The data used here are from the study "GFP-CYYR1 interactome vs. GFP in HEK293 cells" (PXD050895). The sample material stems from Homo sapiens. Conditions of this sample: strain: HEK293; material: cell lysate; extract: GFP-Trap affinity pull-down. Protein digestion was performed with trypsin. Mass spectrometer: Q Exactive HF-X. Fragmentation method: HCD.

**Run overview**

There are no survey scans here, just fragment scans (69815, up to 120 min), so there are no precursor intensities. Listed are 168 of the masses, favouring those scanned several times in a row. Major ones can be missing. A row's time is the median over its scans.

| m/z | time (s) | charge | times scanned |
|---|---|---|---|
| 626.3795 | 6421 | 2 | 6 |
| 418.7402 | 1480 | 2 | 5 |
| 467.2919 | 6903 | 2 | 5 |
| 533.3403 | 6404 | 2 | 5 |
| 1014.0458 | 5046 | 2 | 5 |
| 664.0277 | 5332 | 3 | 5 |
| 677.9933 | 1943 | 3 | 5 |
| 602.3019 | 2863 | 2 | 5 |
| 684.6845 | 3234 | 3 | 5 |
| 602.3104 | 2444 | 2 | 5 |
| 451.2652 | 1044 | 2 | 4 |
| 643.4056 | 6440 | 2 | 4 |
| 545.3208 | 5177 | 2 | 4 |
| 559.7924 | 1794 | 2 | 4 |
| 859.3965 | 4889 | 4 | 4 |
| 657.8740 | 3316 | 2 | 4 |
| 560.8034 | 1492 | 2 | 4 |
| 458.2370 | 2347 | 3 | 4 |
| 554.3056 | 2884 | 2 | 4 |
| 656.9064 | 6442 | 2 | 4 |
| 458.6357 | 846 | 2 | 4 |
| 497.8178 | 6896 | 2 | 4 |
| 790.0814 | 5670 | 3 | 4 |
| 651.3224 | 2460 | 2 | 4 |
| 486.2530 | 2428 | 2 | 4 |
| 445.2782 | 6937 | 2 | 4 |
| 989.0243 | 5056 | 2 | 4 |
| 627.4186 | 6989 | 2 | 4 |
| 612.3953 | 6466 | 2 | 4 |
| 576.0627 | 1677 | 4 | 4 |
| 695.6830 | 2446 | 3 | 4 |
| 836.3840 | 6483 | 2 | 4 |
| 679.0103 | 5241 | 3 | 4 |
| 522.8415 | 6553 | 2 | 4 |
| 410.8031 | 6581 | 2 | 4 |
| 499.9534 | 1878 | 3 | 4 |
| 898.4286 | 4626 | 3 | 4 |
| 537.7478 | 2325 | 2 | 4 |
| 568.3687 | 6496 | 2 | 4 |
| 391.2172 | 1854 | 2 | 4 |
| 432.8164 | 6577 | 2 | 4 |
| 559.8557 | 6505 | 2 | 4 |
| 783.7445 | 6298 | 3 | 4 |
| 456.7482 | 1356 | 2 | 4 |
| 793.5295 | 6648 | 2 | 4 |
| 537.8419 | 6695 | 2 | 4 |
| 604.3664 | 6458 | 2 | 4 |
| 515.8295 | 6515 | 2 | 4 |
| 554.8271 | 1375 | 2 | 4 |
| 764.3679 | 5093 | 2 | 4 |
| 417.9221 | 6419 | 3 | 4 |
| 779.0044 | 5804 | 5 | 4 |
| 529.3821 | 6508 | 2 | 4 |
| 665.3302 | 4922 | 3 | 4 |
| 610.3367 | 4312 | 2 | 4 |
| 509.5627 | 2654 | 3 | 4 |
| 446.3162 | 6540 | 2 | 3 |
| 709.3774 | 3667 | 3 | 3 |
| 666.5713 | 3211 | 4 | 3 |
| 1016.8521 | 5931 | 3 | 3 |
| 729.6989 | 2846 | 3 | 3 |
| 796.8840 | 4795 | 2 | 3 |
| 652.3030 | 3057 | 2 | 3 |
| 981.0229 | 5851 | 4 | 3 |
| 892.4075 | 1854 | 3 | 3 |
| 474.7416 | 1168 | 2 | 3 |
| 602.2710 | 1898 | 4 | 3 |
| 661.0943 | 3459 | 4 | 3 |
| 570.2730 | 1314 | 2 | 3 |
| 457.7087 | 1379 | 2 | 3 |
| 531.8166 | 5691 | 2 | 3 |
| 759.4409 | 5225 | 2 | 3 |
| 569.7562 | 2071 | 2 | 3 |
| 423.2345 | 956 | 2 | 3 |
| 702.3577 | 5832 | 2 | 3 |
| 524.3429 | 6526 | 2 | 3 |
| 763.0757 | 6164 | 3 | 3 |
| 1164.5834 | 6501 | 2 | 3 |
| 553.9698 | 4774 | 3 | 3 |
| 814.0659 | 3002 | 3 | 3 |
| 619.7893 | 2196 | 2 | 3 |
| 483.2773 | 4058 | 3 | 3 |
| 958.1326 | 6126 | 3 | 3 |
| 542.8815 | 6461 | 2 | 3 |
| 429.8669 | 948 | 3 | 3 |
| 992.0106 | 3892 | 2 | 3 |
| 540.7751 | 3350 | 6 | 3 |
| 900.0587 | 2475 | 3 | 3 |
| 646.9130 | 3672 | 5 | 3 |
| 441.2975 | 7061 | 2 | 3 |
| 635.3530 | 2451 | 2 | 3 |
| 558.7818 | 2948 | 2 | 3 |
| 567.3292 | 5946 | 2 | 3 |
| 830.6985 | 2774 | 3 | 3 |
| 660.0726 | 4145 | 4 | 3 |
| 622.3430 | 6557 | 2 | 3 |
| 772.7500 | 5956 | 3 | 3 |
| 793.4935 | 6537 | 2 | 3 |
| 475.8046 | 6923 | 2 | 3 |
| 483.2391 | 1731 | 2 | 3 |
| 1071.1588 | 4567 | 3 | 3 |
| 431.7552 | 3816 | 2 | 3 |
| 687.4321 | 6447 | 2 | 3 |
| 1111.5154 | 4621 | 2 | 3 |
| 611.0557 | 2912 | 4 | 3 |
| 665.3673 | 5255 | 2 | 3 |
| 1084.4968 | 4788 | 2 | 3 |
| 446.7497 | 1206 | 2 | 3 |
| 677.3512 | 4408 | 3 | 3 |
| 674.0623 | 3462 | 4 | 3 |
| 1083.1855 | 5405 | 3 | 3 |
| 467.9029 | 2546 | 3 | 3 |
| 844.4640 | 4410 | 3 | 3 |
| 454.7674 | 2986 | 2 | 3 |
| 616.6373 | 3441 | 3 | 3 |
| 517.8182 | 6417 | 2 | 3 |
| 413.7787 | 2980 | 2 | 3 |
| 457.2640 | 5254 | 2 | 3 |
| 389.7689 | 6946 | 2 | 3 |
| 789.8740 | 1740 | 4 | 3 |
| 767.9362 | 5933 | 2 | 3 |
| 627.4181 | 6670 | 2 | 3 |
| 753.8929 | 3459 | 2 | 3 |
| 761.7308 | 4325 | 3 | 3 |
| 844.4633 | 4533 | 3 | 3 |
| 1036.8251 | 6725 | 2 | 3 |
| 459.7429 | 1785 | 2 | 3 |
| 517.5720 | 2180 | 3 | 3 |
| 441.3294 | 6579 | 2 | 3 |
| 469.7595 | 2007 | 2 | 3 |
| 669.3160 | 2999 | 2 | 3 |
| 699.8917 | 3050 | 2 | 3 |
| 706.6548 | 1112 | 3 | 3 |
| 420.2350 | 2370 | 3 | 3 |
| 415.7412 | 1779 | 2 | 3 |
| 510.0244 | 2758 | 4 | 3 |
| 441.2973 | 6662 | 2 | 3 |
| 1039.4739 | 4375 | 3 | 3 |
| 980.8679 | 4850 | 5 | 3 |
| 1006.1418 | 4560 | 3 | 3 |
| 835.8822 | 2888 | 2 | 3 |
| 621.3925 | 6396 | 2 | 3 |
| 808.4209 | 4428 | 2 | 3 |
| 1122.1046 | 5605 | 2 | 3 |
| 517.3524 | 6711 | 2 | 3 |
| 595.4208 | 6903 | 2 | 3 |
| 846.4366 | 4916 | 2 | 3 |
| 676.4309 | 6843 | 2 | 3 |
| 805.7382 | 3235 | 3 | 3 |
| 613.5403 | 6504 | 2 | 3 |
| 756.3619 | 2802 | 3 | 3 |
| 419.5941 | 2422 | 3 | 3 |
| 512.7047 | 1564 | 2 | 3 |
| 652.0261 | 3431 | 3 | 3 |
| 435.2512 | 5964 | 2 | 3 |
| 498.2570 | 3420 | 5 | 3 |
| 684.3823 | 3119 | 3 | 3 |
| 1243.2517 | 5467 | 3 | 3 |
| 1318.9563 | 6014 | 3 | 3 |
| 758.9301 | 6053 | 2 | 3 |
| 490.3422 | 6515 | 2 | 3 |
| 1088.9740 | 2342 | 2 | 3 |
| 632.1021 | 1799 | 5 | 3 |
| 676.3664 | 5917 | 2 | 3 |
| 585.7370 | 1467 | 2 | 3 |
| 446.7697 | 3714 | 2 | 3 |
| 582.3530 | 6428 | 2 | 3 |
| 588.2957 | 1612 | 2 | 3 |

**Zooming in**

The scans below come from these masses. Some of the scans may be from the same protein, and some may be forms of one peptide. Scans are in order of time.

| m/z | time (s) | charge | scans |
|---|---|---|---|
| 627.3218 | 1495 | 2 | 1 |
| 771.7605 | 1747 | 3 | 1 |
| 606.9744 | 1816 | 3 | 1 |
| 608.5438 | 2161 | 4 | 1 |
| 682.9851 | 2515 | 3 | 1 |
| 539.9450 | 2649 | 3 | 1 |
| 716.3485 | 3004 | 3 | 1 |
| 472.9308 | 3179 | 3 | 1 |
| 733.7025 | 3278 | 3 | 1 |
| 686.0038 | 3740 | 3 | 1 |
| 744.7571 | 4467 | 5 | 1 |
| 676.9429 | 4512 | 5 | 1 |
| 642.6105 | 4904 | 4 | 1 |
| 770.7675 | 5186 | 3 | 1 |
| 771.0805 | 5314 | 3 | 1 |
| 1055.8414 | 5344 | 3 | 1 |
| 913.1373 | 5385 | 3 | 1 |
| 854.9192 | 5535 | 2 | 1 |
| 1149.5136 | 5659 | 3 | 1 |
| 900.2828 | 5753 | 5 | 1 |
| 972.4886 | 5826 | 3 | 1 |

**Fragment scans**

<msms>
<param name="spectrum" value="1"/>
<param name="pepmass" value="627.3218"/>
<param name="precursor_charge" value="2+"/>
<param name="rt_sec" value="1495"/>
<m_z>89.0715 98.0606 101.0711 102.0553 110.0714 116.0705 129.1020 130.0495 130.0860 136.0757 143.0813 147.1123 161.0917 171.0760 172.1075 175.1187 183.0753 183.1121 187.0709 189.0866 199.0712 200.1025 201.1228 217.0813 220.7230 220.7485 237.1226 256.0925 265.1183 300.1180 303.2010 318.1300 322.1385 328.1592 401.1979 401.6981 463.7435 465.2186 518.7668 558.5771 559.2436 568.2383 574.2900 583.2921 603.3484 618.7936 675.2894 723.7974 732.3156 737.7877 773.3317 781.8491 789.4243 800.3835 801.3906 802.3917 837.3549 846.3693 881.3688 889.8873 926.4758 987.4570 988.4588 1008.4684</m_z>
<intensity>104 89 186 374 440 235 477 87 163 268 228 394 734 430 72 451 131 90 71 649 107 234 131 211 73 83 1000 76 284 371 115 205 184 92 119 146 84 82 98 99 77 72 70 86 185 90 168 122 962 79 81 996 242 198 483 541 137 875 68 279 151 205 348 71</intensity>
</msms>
Possible identities:
* AQQHWGSGVGVK, probability 0.99
From: DNA polymerase delta subunit 2 (POLD2, P49005)
Fragment annotation: y1-H2O (129.1020); Imm-H (110.0714); y1 (147.1123); y8 (789.4243); b2 (200.1025); Imm-Q (101.0711); y7 (603.3484); y1-NH3 (130.0860); y9 (926.4758); b2-NH3 (183.0753); y3 (303.2010); y10-H2O++ (518.7668); b3 (328.1592); y11-NH3++ (583.2921); y9++ (463.7435); b4 (465.2186); a2 (172.1075); b10 (1008.4684)

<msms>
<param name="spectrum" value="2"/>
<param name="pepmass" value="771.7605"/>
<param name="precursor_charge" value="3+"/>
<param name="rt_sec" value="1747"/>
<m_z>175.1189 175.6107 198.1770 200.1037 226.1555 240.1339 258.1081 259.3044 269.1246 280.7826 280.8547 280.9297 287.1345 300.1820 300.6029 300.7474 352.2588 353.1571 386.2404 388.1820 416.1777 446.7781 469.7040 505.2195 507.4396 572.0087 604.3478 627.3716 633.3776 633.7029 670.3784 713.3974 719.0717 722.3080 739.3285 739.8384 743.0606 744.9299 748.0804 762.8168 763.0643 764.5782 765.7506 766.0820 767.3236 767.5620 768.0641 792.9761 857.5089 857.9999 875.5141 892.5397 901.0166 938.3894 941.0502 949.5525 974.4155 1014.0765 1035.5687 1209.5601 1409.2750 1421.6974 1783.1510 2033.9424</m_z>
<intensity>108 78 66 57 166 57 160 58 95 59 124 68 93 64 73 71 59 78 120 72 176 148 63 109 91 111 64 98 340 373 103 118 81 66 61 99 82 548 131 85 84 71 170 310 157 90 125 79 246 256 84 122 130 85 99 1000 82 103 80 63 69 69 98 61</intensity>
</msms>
Possible identities:
* ASQEPSPKPGTEVIPAAPRKPR, probability 0.90
From: FLYWCH family member 2 (FLYWCH2, Q96CP2)
Fragment annotation: y18++ (949.5525); y14++ (744.9299); p-NH3+++ (766.0820); y16++ (857.5089); b4 (416.1777); p-H2O+++ (765.7506); int PK (226.1555); int QE (258.1081); y8++ (446.7781); y21+++ (748.0804); y17++ (901.0166); y8 (892.5397); y1 (175.1189); y19++ (1014.0765); y18-NH3++ (941.0502); b3-H2O (269.1246); b3 (287.1345); y8-NH3 (875.5141); y20+++ (719.0717); a4 (388.1820); b12 (1209.5601); int PAA (240.1339)

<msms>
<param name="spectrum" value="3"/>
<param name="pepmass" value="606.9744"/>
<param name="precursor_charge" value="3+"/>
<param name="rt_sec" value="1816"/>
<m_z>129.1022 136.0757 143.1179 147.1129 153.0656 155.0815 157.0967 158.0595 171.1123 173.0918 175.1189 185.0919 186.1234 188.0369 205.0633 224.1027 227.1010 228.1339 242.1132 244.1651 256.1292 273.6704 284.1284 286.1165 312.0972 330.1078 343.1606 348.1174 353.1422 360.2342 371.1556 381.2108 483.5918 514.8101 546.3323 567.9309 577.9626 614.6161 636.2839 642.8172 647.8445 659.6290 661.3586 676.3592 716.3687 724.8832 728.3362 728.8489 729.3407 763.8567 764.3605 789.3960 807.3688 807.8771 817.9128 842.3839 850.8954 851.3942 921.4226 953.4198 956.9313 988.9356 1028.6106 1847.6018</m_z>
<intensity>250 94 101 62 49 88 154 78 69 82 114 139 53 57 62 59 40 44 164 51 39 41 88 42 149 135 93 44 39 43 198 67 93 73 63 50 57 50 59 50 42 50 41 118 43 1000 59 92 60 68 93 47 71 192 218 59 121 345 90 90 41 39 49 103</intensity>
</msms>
Possible identities:
* SPGEPGGAAPEREVPAAAR, probability 0.90
From: NAD-dependent protein deacetylase sirtuin-1 (SIRT1, Q96EB6)
Fragment annotation: y15++ (724.8832); y17++ (817.9128); b4 (371.1556); b3 (242.1132); a2 (157.0967); b2 (185.0919); y14++ (676.3592); y1 (175.1189); a4 (343.1606); b3-H2O (224.1027); y18+++ (577.9626); y15-NH3++ (716.3687); y13++ (647.8445); b4-H2O (353.1422)

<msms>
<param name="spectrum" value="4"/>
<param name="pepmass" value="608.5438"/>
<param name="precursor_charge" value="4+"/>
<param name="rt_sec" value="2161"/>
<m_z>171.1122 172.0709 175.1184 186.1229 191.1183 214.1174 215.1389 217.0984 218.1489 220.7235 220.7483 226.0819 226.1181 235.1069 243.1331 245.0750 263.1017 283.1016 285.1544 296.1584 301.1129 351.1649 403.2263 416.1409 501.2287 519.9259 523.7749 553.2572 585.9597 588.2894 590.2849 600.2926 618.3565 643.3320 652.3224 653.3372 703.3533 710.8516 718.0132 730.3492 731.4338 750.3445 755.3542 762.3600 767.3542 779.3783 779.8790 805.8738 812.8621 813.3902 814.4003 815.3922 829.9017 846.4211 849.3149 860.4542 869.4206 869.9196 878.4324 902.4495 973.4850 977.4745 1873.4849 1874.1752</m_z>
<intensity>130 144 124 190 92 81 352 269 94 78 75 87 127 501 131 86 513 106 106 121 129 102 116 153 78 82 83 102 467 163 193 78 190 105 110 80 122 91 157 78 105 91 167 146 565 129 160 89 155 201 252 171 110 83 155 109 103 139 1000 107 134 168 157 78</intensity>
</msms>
Possible identities:
* FDENGLPTHDMEGKELSKGQAK, probability 0.99
From: Cysteine--tRNA ligase, cytoplasmic (CARS1, P49589)
Fragment annotation: y16++ (878.4324); b2 (263.1017); a2 (235.1069); y16+++ (585.9597); y6 (618.3565); y14++ iso1 (779.8790); int DENG (416.1409); b21+++ (762.3600); y16-NH3++ (869.9196); int ENG (301.1129); y14++ (779.3783); y4 (403.2263); y15++ (829.9017); int ENG-H2O (283.1016); int NGL (285.1544); y7 (731.4338); y16-H2O++ (869.4206); y2 (218.1489); y13++ (710.8516); y14+++ (519.9259); y12++ (653.3372)

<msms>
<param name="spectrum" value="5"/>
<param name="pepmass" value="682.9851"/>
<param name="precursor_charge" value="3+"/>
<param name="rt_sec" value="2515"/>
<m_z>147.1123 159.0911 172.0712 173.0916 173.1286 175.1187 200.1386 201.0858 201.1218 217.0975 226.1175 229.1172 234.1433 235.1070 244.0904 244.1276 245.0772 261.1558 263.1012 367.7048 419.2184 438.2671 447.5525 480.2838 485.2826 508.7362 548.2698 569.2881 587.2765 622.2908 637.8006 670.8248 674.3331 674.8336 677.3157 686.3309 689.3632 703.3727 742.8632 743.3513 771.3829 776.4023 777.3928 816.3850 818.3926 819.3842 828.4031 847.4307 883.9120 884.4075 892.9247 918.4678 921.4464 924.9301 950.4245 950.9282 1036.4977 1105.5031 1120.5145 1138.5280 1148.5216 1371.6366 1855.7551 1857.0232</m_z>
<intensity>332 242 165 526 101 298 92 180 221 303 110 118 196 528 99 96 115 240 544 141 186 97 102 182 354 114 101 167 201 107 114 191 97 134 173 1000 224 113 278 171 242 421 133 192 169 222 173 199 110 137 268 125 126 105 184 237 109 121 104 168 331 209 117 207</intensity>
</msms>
Compared with scan 4, the neutral mass is about 384.21 Da lighter. The peaks in common include scan 4's b2. Shifted by that mass, divided by the ion's charge: that scan's y6 to 234.1433 (y2 here), y14++ to 587.2765 (y10++ here), y15++ to 637.8006 (y11++ here), y16++ to 686.3309 (y12++ here).
Possible identities:
* FDENGLPTHDMEGKELSK, probability 0.99
From: Cysteine--tRNA ligase, cytoplasmic (CARS1, P49589)
Fragment annotation: y12++ (686.3309); b2 (263.1012); a2 (235.1070); y1 (147.1123); y13++ (742.8632); y16++ (892.9247); y14++ (771.3829); b17++ (950.9282); y12 (1371.6366); y10++ (587.2765); y2 (234.1433); y17++ (950.4245); y15++ (828.4031); p-NH3+++ (677.3157); y16-NH3++ (884.4075); y11++ (637.8006); y16-H2O++ (883.9120); y9 (1036.4977)

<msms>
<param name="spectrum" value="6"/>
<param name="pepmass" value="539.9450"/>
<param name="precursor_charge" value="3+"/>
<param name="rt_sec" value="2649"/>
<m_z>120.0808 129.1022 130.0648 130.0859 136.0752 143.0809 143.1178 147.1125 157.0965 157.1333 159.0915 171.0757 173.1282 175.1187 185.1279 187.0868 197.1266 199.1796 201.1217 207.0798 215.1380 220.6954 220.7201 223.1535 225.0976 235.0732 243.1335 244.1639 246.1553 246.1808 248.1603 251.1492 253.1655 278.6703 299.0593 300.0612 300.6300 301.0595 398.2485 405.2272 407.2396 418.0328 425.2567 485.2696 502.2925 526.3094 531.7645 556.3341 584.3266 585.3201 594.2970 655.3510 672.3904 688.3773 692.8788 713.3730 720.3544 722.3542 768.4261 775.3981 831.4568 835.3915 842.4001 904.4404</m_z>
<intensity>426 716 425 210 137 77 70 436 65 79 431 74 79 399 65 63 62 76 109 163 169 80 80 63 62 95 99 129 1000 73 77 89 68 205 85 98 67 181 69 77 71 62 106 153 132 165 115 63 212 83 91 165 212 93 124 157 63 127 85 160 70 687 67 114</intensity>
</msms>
Possible identities:
* IRQWEESWQQVK at M+1, probability 0.99
From: Putative E3 ubiquitin-protein ligase UNKL (UNKL, Q9H9P5)
Fragment annotation: y1-H2O (129.1022); y1 (147.1125); Imm-W (159.0915); b4 (584.3266); y1-NH3 (130.0859); y6 (775.3981); b5 (713.3730); y4-NH3 (485.2696); y4 (502.2925); y7 (904.4404); y4-NH3++ (243.1335); y5 (688.3773); y2 (246.1808); b3 (398.2485); b2-NH3 (253.1655); b6 (842.4001); a4 (556.3341)

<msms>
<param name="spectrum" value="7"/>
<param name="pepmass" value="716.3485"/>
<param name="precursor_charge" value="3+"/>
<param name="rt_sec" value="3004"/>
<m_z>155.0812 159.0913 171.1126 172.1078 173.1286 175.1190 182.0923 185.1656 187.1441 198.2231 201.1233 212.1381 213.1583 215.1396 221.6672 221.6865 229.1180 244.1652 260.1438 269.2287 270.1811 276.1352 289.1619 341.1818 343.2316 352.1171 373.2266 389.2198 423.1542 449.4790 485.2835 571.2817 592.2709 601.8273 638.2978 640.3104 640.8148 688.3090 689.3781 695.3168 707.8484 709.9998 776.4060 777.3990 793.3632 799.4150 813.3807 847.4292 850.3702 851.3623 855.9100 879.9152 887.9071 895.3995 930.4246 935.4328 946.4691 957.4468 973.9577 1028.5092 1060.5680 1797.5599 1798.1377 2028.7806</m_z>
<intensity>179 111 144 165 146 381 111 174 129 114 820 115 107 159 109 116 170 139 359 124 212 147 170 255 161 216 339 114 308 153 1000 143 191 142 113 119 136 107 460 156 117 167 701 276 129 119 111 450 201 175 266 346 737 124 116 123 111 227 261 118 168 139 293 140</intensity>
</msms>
Possible identities:
* MKIPPSEM(ox)FLSETDKYSK, probability 0.55
* M(ox)KIPPSEMFLSETDKYSK, probability 0.05
The peaks do not settle the modification site.
From: Cysteine--tRNA ligase, cytoplasmic (CARS1, P49589), if the peptide is right
Fragment annotation, taking the likeliest candidate: y15++ (887.9071); b2 (260.1438); b3 (373.2266); y15-CH4SO++ (855.9100); y8 (957.4468); y15+++ (592.2709); b12-NH3++ (695.3168); y16-H2O++ (935.4328); b8 (930.4246)

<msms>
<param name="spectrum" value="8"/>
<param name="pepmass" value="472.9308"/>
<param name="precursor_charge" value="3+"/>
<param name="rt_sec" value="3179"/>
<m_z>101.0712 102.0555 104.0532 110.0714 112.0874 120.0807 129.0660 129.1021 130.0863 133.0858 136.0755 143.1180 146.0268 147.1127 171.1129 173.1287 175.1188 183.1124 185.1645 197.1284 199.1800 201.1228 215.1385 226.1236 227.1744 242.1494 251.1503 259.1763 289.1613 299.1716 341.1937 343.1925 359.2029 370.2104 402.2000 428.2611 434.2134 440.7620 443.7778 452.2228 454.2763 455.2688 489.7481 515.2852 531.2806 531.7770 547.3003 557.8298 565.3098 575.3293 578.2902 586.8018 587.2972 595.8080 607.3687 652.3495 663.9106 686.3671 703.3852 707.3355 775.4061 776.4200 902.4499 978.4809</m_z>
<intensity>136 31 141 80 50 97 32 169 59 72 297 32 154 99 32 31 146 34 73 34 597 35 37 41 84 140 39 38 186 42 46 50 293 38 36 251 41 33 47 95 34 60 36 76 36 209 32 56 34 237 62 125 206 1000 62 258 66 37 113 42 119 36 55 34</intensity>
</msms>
Possible identities:
* LIQMRPFLENR, probability 0.99
From: DNA polymerase delta subunit 2 (POLD2, P49005)
Fragment annotation: y9++ (595.8080); a2 (199.1800); y10++ (652.3495); y8++ (531.7770); y9-NH3++ (587.2972); y2 (289.1613); y1 (175.1188); Imm-M (104.0532); int IQ (242.1494); Imm-Q (101.0712); y9-H2O++ (586.8018); y6 (775.4061); Imm-F (120.0807); b2 (227.1744); Imm-R-NH3 (112.0874); b6++ (370.2104); y4 (531.2806); Imm-E (102.0555)

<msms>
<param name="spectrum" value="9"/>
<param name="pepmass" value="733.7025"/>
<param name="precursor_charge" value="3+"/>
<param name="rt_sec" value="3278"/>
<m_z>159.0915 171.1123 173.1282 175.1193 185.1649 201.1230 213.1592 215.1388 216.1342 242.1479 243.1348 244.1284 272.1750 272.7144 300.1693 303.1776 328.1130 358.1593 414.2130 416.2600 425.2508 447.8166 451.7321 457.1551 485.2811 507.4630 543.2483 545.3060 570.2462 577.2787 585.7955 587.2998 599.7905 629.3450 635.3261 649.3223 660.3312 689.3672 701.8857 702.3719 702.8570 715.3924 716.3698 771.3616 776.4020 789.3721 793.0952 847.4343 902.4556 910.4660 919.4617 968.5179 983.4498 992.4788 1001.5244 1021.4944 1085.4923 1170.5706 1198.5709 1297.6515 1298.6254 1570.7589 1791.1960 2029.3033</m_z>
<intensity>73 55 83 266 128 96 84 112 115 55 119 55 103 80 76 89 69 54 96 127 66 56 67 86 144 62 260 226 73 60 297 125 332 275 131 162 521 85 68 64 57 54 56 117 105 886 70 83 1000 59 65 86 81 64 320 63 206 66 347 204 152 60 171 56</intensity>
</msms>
Possible identities:
* SKYIHPDDELVLEDELQR, probability 0.99
From: DNA polymerase delta subunit 2 (POLD2, P49005)
Fragment annotation: y7 (902.4556); y6 (789.3721); y5 (660.3312); b10 (1198.5709); b10++ (599.7905); y8 (1001.5244); b5 (629.3450); y1 (175.1193); b9++ (543.2483); y4 (545.3060); b9 (1085.4923); b11 (1297.6515); b11++ (649.3223); int LV-CO (185.1649); y3 (416.2600); int EL (243.1348); y6-H2O (771.3616); b2 (216.1342); int EL-CO (215.1388); int YIH (414.2130); y2 (303.1776); int PDDE (457.1551); int LV (213.1592); int PDD (328.1130); y7++ (451.7321); a10 (1170.5706); y16++ (992.4788); y13 (1570.7589); int LQ (242.1479); int DEL (358.1593)

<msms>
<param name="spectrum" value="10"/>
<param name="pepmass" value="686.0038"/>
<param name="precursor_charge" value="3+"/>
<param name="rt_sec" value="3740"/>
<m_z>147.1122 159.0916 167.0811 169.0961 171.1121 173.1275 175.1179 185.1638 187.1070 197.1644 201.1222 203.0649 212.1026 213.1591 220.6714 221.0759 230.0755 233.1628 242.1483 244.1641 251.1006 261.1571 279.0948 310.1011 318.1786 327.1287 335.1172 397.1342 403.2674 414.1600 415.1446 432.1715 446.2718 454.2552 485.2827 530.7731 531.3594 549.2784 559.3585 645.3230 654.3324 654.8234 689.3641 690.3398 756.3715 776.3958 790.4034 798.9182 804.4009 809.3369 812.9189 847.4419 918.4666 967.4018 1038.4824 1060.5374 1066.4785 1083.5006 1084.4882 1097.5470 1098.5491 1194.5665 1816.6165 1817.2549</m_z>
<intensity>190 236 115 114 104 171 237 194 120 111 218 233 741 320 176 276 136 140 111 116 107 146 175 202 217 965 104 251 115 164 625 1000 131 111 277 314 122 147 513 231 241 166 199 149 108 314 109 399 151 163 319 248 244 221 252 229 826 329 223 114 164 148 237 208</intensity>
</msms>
Possible identities:
* YDSSREAGTVKLFGLPNDS, probability 0.99
From: THO complex subunit 3 (THOC3, Q96J01)
Fragment annotation: y4 (432.1715); int PND (327.1287); b10 (1066.4785); y4-NH3 (415.1446); b15++ (812.9189); y2 (221.0759); a10 (1038.4824); b17++ (918.4666); b12++ (654.3324); y2-H2O (203.0649); b12-H2O++ (645.3230); b9 (967.4018); int LFG (318.1786); b2 (279.0948); y4-H2O (414.1600); b7 (809.3369); b15-NH3++ (804.4009); b11 (1194.5665); int KLFG (446.2718); b14++ (756.3715); a2 (251.1006); y3 (335.1172)

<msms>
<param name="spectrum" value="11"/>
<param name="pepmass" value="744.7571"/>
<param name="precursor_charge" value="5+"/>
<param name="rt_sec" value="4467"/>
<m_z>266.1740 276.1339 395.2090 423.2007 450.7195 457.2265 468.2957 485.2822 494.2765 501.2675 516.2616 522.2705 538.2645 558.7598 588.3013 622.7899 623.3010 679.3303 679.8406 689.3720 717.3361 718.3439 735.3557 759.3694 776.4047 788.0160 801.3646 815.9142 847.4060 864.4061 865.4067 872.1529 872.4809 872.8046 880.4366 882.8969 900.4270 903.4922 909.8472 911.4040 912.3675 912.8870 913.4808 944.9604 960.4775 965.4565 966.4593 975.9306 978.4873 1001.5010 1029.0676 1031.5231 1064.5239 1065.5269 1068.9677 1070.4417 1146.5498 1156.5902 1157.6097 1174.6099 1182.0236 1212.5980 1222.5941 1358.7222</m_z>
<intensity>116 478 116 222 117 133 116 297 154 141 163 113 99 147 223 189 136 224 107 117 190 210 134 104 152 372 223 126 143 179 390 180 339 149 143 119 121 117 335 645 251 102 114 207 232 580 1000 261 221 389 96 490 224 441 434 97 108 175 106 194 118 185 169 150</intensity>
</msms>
Possible identities:
* ELDALGHELPVLAPQWEGYDELQTDGNRSSHSR, probability 0.90
From: BH3-interacting domain death agonist (BID, P55957)
Fragment annotation: y16++ (911.4040); y18++ (1068.9677); b8 (865.4067); y20+++ (788.0160); y17++ (975.9306); b9-H2O (960.4775); y12++ (679.3303); y14++ (801.3646); b9 (978.4873); b7-H2O (718.3439); b11 (1174.6099); y11++ (622.7899); b11-H2O (1156.5902); b13 (1358.7222); y10++ (558.7598); y8 (900.4270); y15++ (882.8969); y8++ (450.7195); b10++ (538.2645)

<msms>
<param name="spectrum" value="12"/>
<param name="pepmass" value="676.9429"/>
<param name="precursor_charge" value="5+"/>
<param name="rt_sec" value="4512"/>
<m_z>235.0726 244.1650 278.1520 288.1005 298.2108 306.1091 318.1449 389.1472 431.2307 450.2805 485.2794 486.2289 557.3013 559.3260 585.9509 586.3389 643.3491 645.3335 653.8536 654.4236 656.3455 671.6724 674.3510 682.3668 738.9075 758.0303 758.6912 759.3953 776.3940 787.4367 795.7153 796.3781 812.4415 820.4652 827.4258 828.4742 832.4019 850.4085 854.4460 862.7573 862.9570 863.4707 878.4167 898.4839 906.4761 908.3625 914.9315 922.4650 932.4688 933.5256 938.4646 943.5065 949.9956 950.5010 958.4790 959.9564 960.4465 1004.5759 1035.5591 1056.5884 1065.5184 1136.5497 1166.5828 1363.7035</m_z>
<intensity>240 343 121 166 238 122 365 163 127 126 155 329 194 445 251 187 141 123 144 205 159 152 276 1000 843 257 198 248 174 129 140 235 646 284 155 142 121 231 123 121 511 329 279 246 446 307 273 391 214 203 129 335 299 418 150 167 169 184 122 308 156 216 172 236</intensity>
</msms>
Possible identities:
* LLASSDPLAQIAEDKPYAELWMGTHPRGDAK, probability 0.60
From: Mannose-6-phosphate isomerase (MPI, P34949), if the peptide is right
Fragment annotation: y16++ (914.9315); y20+++ (758.0303); b3 (298.2108); y20++ (1136.5497); y6 (643.3491); y21+++ (795.7153); y9 (938.4646)

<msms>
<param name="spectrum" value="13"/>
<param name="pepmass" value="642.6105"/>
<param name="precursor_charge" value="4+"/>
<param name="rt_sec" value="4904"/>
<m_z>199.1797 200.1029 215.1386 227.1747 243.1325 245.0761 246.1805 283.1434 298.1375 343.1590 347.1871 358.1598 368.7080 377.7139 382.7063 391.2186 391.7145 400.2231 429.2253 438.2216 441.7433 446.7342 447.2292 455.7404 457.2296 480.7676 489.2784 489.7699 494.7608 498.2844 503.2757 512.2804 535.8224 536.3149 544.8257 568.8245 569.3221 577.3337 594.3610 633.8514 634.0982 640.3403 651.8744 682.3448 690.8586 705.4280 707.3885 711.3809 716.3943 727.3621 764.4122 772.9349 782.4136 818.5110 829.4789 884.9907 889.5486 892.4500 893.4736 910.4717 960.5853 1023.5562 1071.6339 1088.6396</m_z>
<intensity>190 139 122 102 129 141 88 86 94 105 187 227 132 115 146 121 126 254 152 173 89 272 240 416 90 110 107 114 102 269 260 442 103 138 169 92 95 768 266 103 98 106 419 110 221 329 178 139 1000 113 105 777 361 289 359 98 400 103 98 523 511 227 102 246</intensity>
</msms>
Possible identities:
* EKRPEAAQLLEDVQAALKPFSVK, probability 0.99
From: Cysteine--tRNA ligase, cytoplasmic (CARS1, P49589)
Fragment annotation: y13++ (716.3943); y14++ (772.9349); y5 (577.3337); b8 (910.4717); y9 (960.5853); b9++ (512.2804); y12++ (651.8744); b8++ (455.7404); y8 (889.5486); b7 (782.4136); y15++ (829.4789); y6 (705.4280); y7 (818.5110); b8-H2O++ (446.7342); y11++ (594.3610); b9-H2O++ (503.2757); y10 (1088.6396); b8-NH3++ (447.2292); b9 (1023.5562); int LED (358.1598); b12++ (690.8586); int LL-CO (199.1797); b6-H2O++ (347.1871); y13-H2O++ (707.3885); y10++ (544.8257); b7-H2O++ (382.7063); int ED (245.0761); b6 (711.3809); int AQ (200.1029); y10-NH3++ (536.3149); int LE (243.1325); b7++ (391.7145); int LE-CO (215.1386); b12-NH3++ (682.3448); b5 (640.3403); int DVQ (343.1590); y10-H2O++ (535.8224); int LL (227.1747); y16-NH3++ (884.9907); b10++ iso1 (569.3221); int PEA (298.1375); b10++ (568.8245); int LEDV (457.2296); y2 (246.1805)

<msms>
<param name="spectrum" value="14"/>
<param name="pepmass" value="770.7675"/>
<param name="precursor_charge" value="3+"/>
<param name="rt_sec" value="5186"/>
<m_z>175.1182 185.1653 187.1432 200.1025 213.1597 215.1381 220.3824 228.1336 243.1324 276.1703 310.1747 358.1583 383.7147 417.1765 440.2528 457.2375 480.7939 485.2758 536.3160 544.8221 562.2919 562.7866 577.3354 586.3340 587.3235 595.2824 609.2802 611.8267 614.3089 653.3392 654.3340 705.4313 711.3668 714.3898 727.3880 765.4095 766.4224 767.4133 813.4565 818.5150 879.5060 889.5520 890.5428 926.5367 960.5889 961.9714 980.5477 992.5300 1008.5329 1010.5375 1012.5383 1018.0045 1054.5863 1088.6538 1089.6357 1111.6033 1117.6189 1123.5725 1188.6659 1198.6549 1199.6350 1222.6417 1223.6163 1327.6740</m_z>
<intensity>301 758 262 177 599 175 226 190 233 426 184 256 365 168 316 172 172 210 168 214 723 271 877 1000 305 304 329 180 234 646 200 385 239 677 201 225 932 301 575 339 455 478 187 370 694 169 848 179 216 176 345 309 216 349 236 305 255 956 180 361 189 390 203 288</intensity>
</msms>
Relative to scan 13, the neutral mass is about 257.13 Da lighter. Recurring here: scan 13's y5, y6, y7, y8, y9, y10 and y10++. Shifted by that mass, divided by the ion's charge: scan 13's b8 to 653.3392 (b6 here), b9 to 766.4224 (b7 here), b9++ to 383.7147 (b7++ here), b10++ to 440.2528 (b8++ here), b12++ to 562.2919 (b10++ here).
Possible identities:
* RPEAAQLLEDVQAALKPFSVK, probability 0.99
From: Cysteine--tRNA ligase, cytoplasmic (CARS1, P49589)
Fragment annotation: b10 (1123.5725); b7 (766.4224); y5 (577.3354); b10++ (562.2919); y9 (960.5889); b6 (653.3392); y8 (889.5520); b8 (879.5060); b11 (1222.6417); y6 (705.4313); b7++ (383.7147); y10 (1088.6538); y7 (818.5150); b8++ (440.2528); b13++ (711.3668); int LE (243.1324); y10++ (544.8221); int VQ (228.1336); b11++ (611.8267); int AQ (200.1025); int LE-CO (215.1381); y9++ (480.7939); y10-NH3++ (536.3160)

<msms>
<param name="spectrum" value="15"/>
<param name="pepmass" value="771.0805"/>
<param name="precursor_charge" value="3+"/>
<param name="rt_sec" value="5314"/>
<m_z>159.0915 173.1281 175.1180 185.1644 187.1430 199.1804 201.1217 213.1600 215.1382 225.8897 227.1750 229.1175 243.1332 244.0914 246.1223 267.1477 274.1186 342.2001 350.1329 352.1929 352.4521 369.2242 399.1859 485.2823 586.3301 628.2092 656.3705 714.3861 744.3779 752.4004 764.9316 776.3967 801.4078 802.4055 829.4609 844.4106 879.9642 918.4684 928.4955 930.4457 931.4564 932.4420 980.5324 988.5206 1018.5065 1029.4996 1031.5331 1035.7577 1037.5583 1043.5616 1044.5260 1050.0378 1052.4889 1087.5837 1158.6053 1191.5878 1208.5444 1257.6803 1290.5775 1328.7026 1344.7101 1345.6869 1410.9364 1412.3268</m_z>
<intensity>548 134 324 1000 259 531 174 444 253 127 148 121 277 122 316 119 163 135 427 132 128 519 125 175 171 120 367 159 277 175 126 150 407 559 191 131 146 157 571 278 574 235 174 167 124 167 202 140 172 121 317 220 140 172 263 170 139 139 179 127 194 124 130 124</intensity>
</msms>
Possible identities:
* VIENPTEALSVAVEEGLAWRK, probability 0.99
From: Growth factor receptor-bound protein 14 (GRB14, Q14449)
Fragment annotation: a2 (185.1644); y17++ (928.4955); Imm-W (159.0915); b2 (213.1600); y10 (1158.6053); y19++ (1050.0378); y12 (1344.7101); y15++ (829.4609); y9 (1087.5837); y8 (988.5206); y16++ (879.9642); y11 (1257.6803); b3 (342.2001); y14++ (764.9316); int PTEA (399.1859)
Looks chimeric with: SDFFLEGPFMPPR [z=2] - y1 (175.1180); b3 (350.1329); y3 (369.2242); y6 (744.3779); y7 (801.4078); y8 (930.4457)

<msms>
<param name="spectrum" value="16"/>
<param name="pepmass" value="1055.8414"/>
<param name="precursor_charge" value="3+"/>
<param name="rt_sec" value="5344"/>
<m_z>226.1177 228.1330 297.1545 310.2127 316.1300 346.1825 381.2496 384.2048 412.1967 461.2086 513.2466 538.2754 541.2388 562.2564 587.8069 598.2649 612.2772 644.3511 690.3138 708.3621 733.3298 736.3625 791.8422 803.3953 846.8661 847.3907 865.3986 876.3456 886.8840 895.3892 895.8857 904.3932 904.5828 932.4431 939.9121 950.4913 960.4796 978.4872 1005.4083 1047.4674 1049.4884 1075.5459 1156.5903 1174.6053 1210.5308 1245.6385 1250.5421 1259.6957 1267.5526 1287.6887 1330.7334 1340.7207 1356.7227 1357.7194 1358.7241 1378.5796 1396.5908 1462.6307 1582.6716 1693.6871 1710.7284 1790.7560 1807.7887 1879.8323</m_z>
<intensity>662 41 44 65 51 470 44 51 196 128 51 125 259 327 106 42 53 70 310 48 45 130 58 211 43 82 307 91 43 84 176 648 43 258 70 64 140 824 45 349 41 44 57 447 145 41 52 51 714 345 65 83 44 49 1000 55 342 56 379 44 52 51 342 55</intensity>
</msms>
Compared with scan 11, the neutral mass is about 554.25 Da lighter. Recurring here: that scan's b8, b9, b10++, b11 and b13. Shifted by that mass, divided by the ion's charge: scan 11's y8 to 346.1825 (y3 here), y18++ to 791.8422 (y13++ here).
Possible identities:
* ELDALGHELPVLAPQWEGYDELQTDGNR, probability 0.99
From: BH3-interacting domain death agonist (BID, P55957)
Fragment annotation: b13 (1358.7241); b9 (978.4872); y11 (1267.5526); int PQ (226.1177); y15++ (904.3932); y3 (346.1825); b11 (1174.6053); y13 (1582.6716); y9 (1047.4674); b12 (1287.6887); y12 (1396.5908); y15 (1807.7887); y5 (562.2564); y6 (690.3138); b8 (865.3986); int PQWE (541.2388); y8 (932.4431); y7 (803.3953); int PQW (412.1967); y15-NH3++ (895.8857); y10 (1210.5308); b9-H2O (960.4796); b7 (736.3625); y4 (461.2086); b10++ (538.2754); b11++ (587.8069); y15-H2O++ (895.3892); b13-H2O (1340.7207); b8-H2O (847.3907); b12++ (644.3511); y16++ (939.9121); a13 (1330.7334); int LPV (310.2127); a9 (950.4913); y13++ (791.8422); b11-H2O (1156.5903); y12-H2O (1378.5796); y14 (1710.7284); a12 (1259.6957); y15-NH3 (1790.7560); int WE (316.1300); a7 (708.3621); b10 (1075.5459); int APQ (297.1545); int PVLA (381.2496); y14-H2O++ (846.8661)

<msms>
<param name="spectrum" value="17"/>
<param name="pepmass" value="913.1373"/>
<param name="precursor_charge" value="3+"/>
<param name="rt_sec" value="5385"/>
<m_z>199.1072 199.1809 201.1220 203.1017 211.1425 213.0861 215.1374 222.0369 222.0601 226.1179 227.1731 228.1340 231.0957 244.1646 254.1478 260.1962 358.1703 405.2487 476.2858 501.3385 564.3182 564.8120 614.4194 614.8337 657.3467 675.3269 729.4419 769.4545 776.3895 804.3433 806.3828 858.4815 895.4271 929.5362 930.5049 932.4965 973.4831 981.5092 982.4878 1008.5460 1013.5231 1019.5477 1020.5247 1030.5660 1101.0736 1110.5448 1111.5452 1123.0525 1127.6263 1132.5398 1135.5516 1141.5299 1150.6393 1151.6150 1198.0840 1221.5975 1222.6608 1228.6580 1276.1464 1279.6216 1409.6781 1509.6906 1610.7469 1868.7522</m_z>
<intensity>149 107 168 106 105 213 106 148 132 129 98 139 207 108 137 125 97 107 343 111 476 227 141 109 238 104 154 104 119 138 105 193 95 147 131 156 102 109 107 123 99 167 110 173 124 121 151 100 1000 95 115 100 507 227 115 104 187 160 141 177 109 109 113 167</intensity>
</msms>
Possible identities:
* APPPLPPVYSMETETPTAEDIQLLK, probability 0.99
From: Serine/threonine-protein phosphatase 2A 56 kDa regulatory subunit delta isoform (PPP2R5D, Q14738)
Fragment annotation: y10 (1127.6263); y10++ (564.3182); b5 (476.2858); y7 (858.4815); b12 (1279.6216); y9 (1030.5660); b10 (1019.5477); y11 (1228.6580); y6 (729.4419); y8 (929.5362); y5 (614.4194); y23-H2O++ (1276.1464); y2 (260.1962); b15 (1610.7469); y4 (501.3385); y11++ (614.8337); b14 (1509.6906); int PPPL (405.2487); b8 (769.4545); y20-NH3++ (1123.0525); y9-NH3 (1013.5231)

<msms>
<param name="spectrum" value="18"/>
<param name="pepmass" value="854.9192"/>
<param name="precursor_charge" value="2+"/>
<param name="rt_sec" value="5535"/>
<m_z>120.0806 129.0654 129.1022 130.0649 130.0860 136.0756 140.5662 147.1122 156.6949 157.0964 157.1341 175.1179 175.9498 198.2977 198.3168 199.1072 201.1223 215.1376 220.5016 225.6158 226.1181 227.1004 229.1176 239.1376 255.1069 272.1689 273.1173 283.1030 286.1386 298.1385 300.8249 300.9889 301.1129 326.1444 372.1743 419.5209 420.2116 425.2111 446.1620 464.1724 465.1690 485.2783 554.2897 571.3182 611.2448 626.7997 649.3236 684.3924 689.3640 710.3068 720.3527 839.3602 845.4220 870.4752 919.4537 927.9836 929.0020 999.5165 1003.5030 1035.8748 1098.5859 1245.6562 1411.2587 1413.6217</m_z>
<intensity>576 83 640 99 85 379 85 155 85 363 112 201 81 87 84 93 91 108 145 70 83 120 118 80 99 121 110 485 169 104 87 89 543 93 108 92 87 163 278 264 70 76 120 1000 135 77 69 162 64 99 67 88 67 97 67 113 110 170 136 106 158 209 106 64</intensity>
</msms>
Possible identities: unidentified

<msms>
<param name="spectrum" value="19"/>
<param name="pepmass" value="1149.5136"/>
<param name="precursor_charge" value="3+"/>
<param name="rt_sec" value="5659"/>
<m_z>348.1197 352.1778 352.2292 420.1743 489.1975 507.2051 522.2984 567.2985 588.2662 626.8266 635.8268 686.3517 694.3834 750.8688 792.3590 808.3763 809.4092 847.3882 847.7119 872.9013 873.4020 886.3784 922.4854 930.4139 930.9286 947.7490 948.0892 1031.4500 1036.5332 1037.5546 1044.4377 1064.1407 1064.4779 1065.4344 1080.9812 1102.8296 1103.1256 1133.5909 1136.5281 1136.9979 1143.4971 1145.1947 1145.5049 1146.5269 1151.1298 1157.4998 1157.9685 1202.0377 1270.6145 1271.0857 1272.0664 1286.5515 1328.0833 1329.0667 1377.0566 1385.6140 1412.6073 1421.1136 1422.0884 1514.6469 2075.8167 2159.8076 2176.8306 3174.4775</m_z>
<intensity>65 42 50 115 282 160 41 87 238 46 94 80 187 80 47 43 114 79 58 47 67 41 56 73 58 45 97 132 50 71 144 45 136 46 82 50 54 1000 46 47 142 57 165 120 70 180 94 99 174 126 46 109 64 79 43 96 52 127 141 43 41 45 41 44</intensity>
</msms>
Possible identities:
* (ac)-VDYSVWDHIEVSDDEDETHPNIDTASLFR, probability 0.99
From: Hsp90 co-chaperone Cdc37 (CDC37, Q16543)
Fragment annotation: y10 (1133.5909); b4-H2O (489.1975); b5-H2O (588.2662); y6 (694.3834); b9 (1157.4998); y20++ (1145.5049); b4 (507.2051); b8 (1044.4377); p-H2O+++ (1143.4971); y27+++ iso1 (1064.4779); y18++ (1031.4500); y24++ (1421.1136); b3 (420.1743); y7 (809.4092); b10 (1286.5515); y21++ (1202.0377); b11 (1385.6140); y11++ (635.8268); y10++ (567.2985); y19++ (1080.9812); y12++ (686.3517); y13++ (750.8688); y16++ (930.4139); y15++ iso1 (873.4020); y23++ (1328.0833); y8 (922.4854); y24-NH3++ (1412.6073); y9 (1036.5332); y15++ (872.9013); b6 (792.3590); y20-NH3++ (1136.9979); y11-H2O++ (626.8266); y27+++ (1064.1407); y14++ (808.3763); b23++ (1377.0566); b17 (2075.8167); b18 (2176.8306); y4 (522.2984)

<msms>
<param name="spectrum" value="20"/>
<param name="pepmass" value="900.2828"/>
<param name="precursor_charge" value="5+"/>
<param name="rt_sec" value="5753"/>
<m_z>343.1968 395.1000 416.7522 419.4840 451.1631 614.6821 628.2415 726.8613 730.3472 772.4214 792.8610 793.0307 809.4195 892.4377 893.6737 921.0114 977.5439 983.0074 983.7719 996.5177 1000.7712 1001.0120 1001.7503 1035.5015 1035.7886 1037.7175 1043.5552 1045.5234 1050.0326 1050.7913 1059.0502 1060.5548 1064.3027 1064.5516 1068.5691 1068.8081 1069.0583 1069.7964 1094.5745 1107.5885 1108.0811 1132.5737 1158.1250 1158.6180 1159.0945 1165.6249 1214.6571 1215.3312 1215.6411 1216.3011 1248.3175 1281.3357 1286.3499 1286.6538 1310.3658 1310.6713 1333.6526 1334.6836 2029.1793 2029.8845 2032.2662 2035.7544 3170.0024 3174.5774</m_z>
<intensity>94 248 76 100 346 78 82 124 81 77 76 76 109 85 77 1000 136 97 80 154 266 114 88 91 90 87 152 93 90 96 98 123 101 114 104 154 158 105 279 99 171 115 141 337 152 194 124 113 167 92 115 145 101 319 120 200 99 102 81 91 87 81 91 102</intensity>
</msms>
Possible identities: not identified

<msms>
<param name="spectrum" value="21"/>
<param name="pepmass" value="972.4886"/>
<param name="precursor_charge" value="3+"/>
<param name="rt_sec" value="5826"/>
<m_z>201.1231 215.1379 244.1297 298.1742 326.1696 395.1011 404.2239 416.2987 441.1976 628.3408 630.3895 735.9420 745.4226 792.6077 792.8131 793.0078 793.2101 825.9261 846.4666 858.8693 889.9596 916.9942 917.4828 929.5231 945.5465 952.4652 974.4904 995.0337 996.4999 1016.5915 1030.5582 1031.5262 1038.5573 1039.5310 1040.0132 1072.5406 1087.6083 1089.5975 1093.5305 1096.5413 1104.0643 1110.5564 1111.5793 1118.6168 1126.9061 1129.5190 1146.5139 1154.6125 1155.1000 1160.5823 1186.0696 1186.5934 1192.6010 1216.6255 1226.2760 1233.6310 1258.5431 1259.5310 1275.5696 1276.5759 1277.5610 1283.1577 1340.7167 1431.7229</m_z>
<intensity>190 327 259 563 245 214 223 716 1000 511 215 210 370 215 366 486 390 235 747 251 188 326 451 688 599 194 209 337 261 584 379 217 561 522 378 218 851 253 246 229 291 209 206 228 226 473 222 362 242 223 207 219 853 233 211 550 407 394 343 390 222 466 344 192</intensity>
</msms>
Possible identities:
* QGSLYHEM(ox)AIEPLDDIAAVTDILTQR, probability 0.90
From: Rhotekin (RTKN, Q9BST9)
Fragment annotation: int PLDD (441.1976); y10 (1087.6083); y7 (846.4666); y8 (945.5465); y9 (1016.5915); b10-NH3 (1129.5190); b11-NH3 (1258.5431); b11 iso1 (1276.5759); y6 (745.4226); b11 (1275.5696); int PLD (326.1696); y3 (404.2239); b10 (1146.5139); y5 (630.3895)

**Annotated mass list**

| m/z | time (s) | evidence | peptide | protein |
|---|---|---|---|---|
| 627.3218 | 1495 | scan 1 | AQQHWGSGVGVK | POLD2 |
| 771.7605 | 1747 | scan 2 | ASQEPSPKPGTEVIPAAPRKPR | FLYWCH2 |
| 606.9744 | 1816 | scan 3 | SPGEPGGAAPEREVPAAAR | SIRT1 |
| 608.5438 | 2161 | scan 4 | FDENGLPTHDMEGKELSKGQAK | CARS1 |
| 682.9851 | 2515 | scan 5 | FDENGLPTHDMEGKELSK | CARS1 |
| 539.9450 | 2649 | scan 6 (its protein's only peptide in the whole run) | IRQWEESWQQVK at M+1 | UNKL (rests on one peptide) |
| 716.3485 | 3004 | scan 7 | MKIPPSEM(ox)FLSETDKYSK (uncertain) | CARS1, if the peptide is right |
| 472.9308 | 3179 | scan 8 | LIQMRPFLENR | POLD2 |
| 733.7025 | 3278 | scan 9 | SKYIHPDDELVLEDELQR | POLD2 |
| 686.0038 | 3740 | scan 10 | YDSSREAGTVKLFGLPNDS | THOC3 |
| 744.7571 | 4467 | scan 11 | ELDALGHELPVLAPQWEGYDELQTDGNRSSHSR | BID |
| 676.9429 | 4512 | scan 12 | LLASSDPLAQIAEDKPYAELWMGTHPRGDAK (uncertain) | MPI, if the peptide is right |
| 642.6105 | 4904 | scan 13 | EKRPEAAQLLEDVQAALKPFSVK | CARS1 |
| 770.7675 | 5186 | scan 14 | RPEAAQLLEDVQAALKPFSVK | CARS1 |
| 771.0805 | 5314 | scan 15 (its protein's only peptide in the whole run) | VIENPTEALSVAVEEGLAWRK | GRB14 (rests on one peptide) |
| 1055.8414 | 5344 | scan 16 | ELDALGHELPVLAPQWEGYDELQTDGNR | BID |
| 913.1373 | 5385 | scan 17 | APPPLPPVYSMETETPTAEDIQLLK | PPP2R5D |
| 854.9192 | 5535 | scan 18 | unknown | - |
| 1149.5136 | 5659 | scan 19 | (ac)-VDYSVWDHIEVSDDEDETHPNIDTASLFR | CDC37 |
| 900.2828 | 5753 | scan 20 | unknown | - |
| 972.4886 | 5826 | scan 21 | QGSLYHEM(ox)AIEPLDDIAAVTDILTQR | RTKN |

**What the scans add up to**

- Scans 1, 8 and 9: 3 peptides of DNA polymerase delta subunit 2 (POLD2, P49005). These scans cover residues 58-80 and 124-141 of its 469 residues.
- Scans 4, 5, 13 and 14: 4 peptides of Cysteine--tRNA ligase, cytoplasmic (CARS1, P49589). These scans cover residues 117-139 and 701-722 of its 748 residues. Scan 7 may belong here too.
- Scans 11 and 16: 2 peptides of BH3-interacting domain death agonist (BID, P55957). These scans cover residues 36-68 of its 195 residues.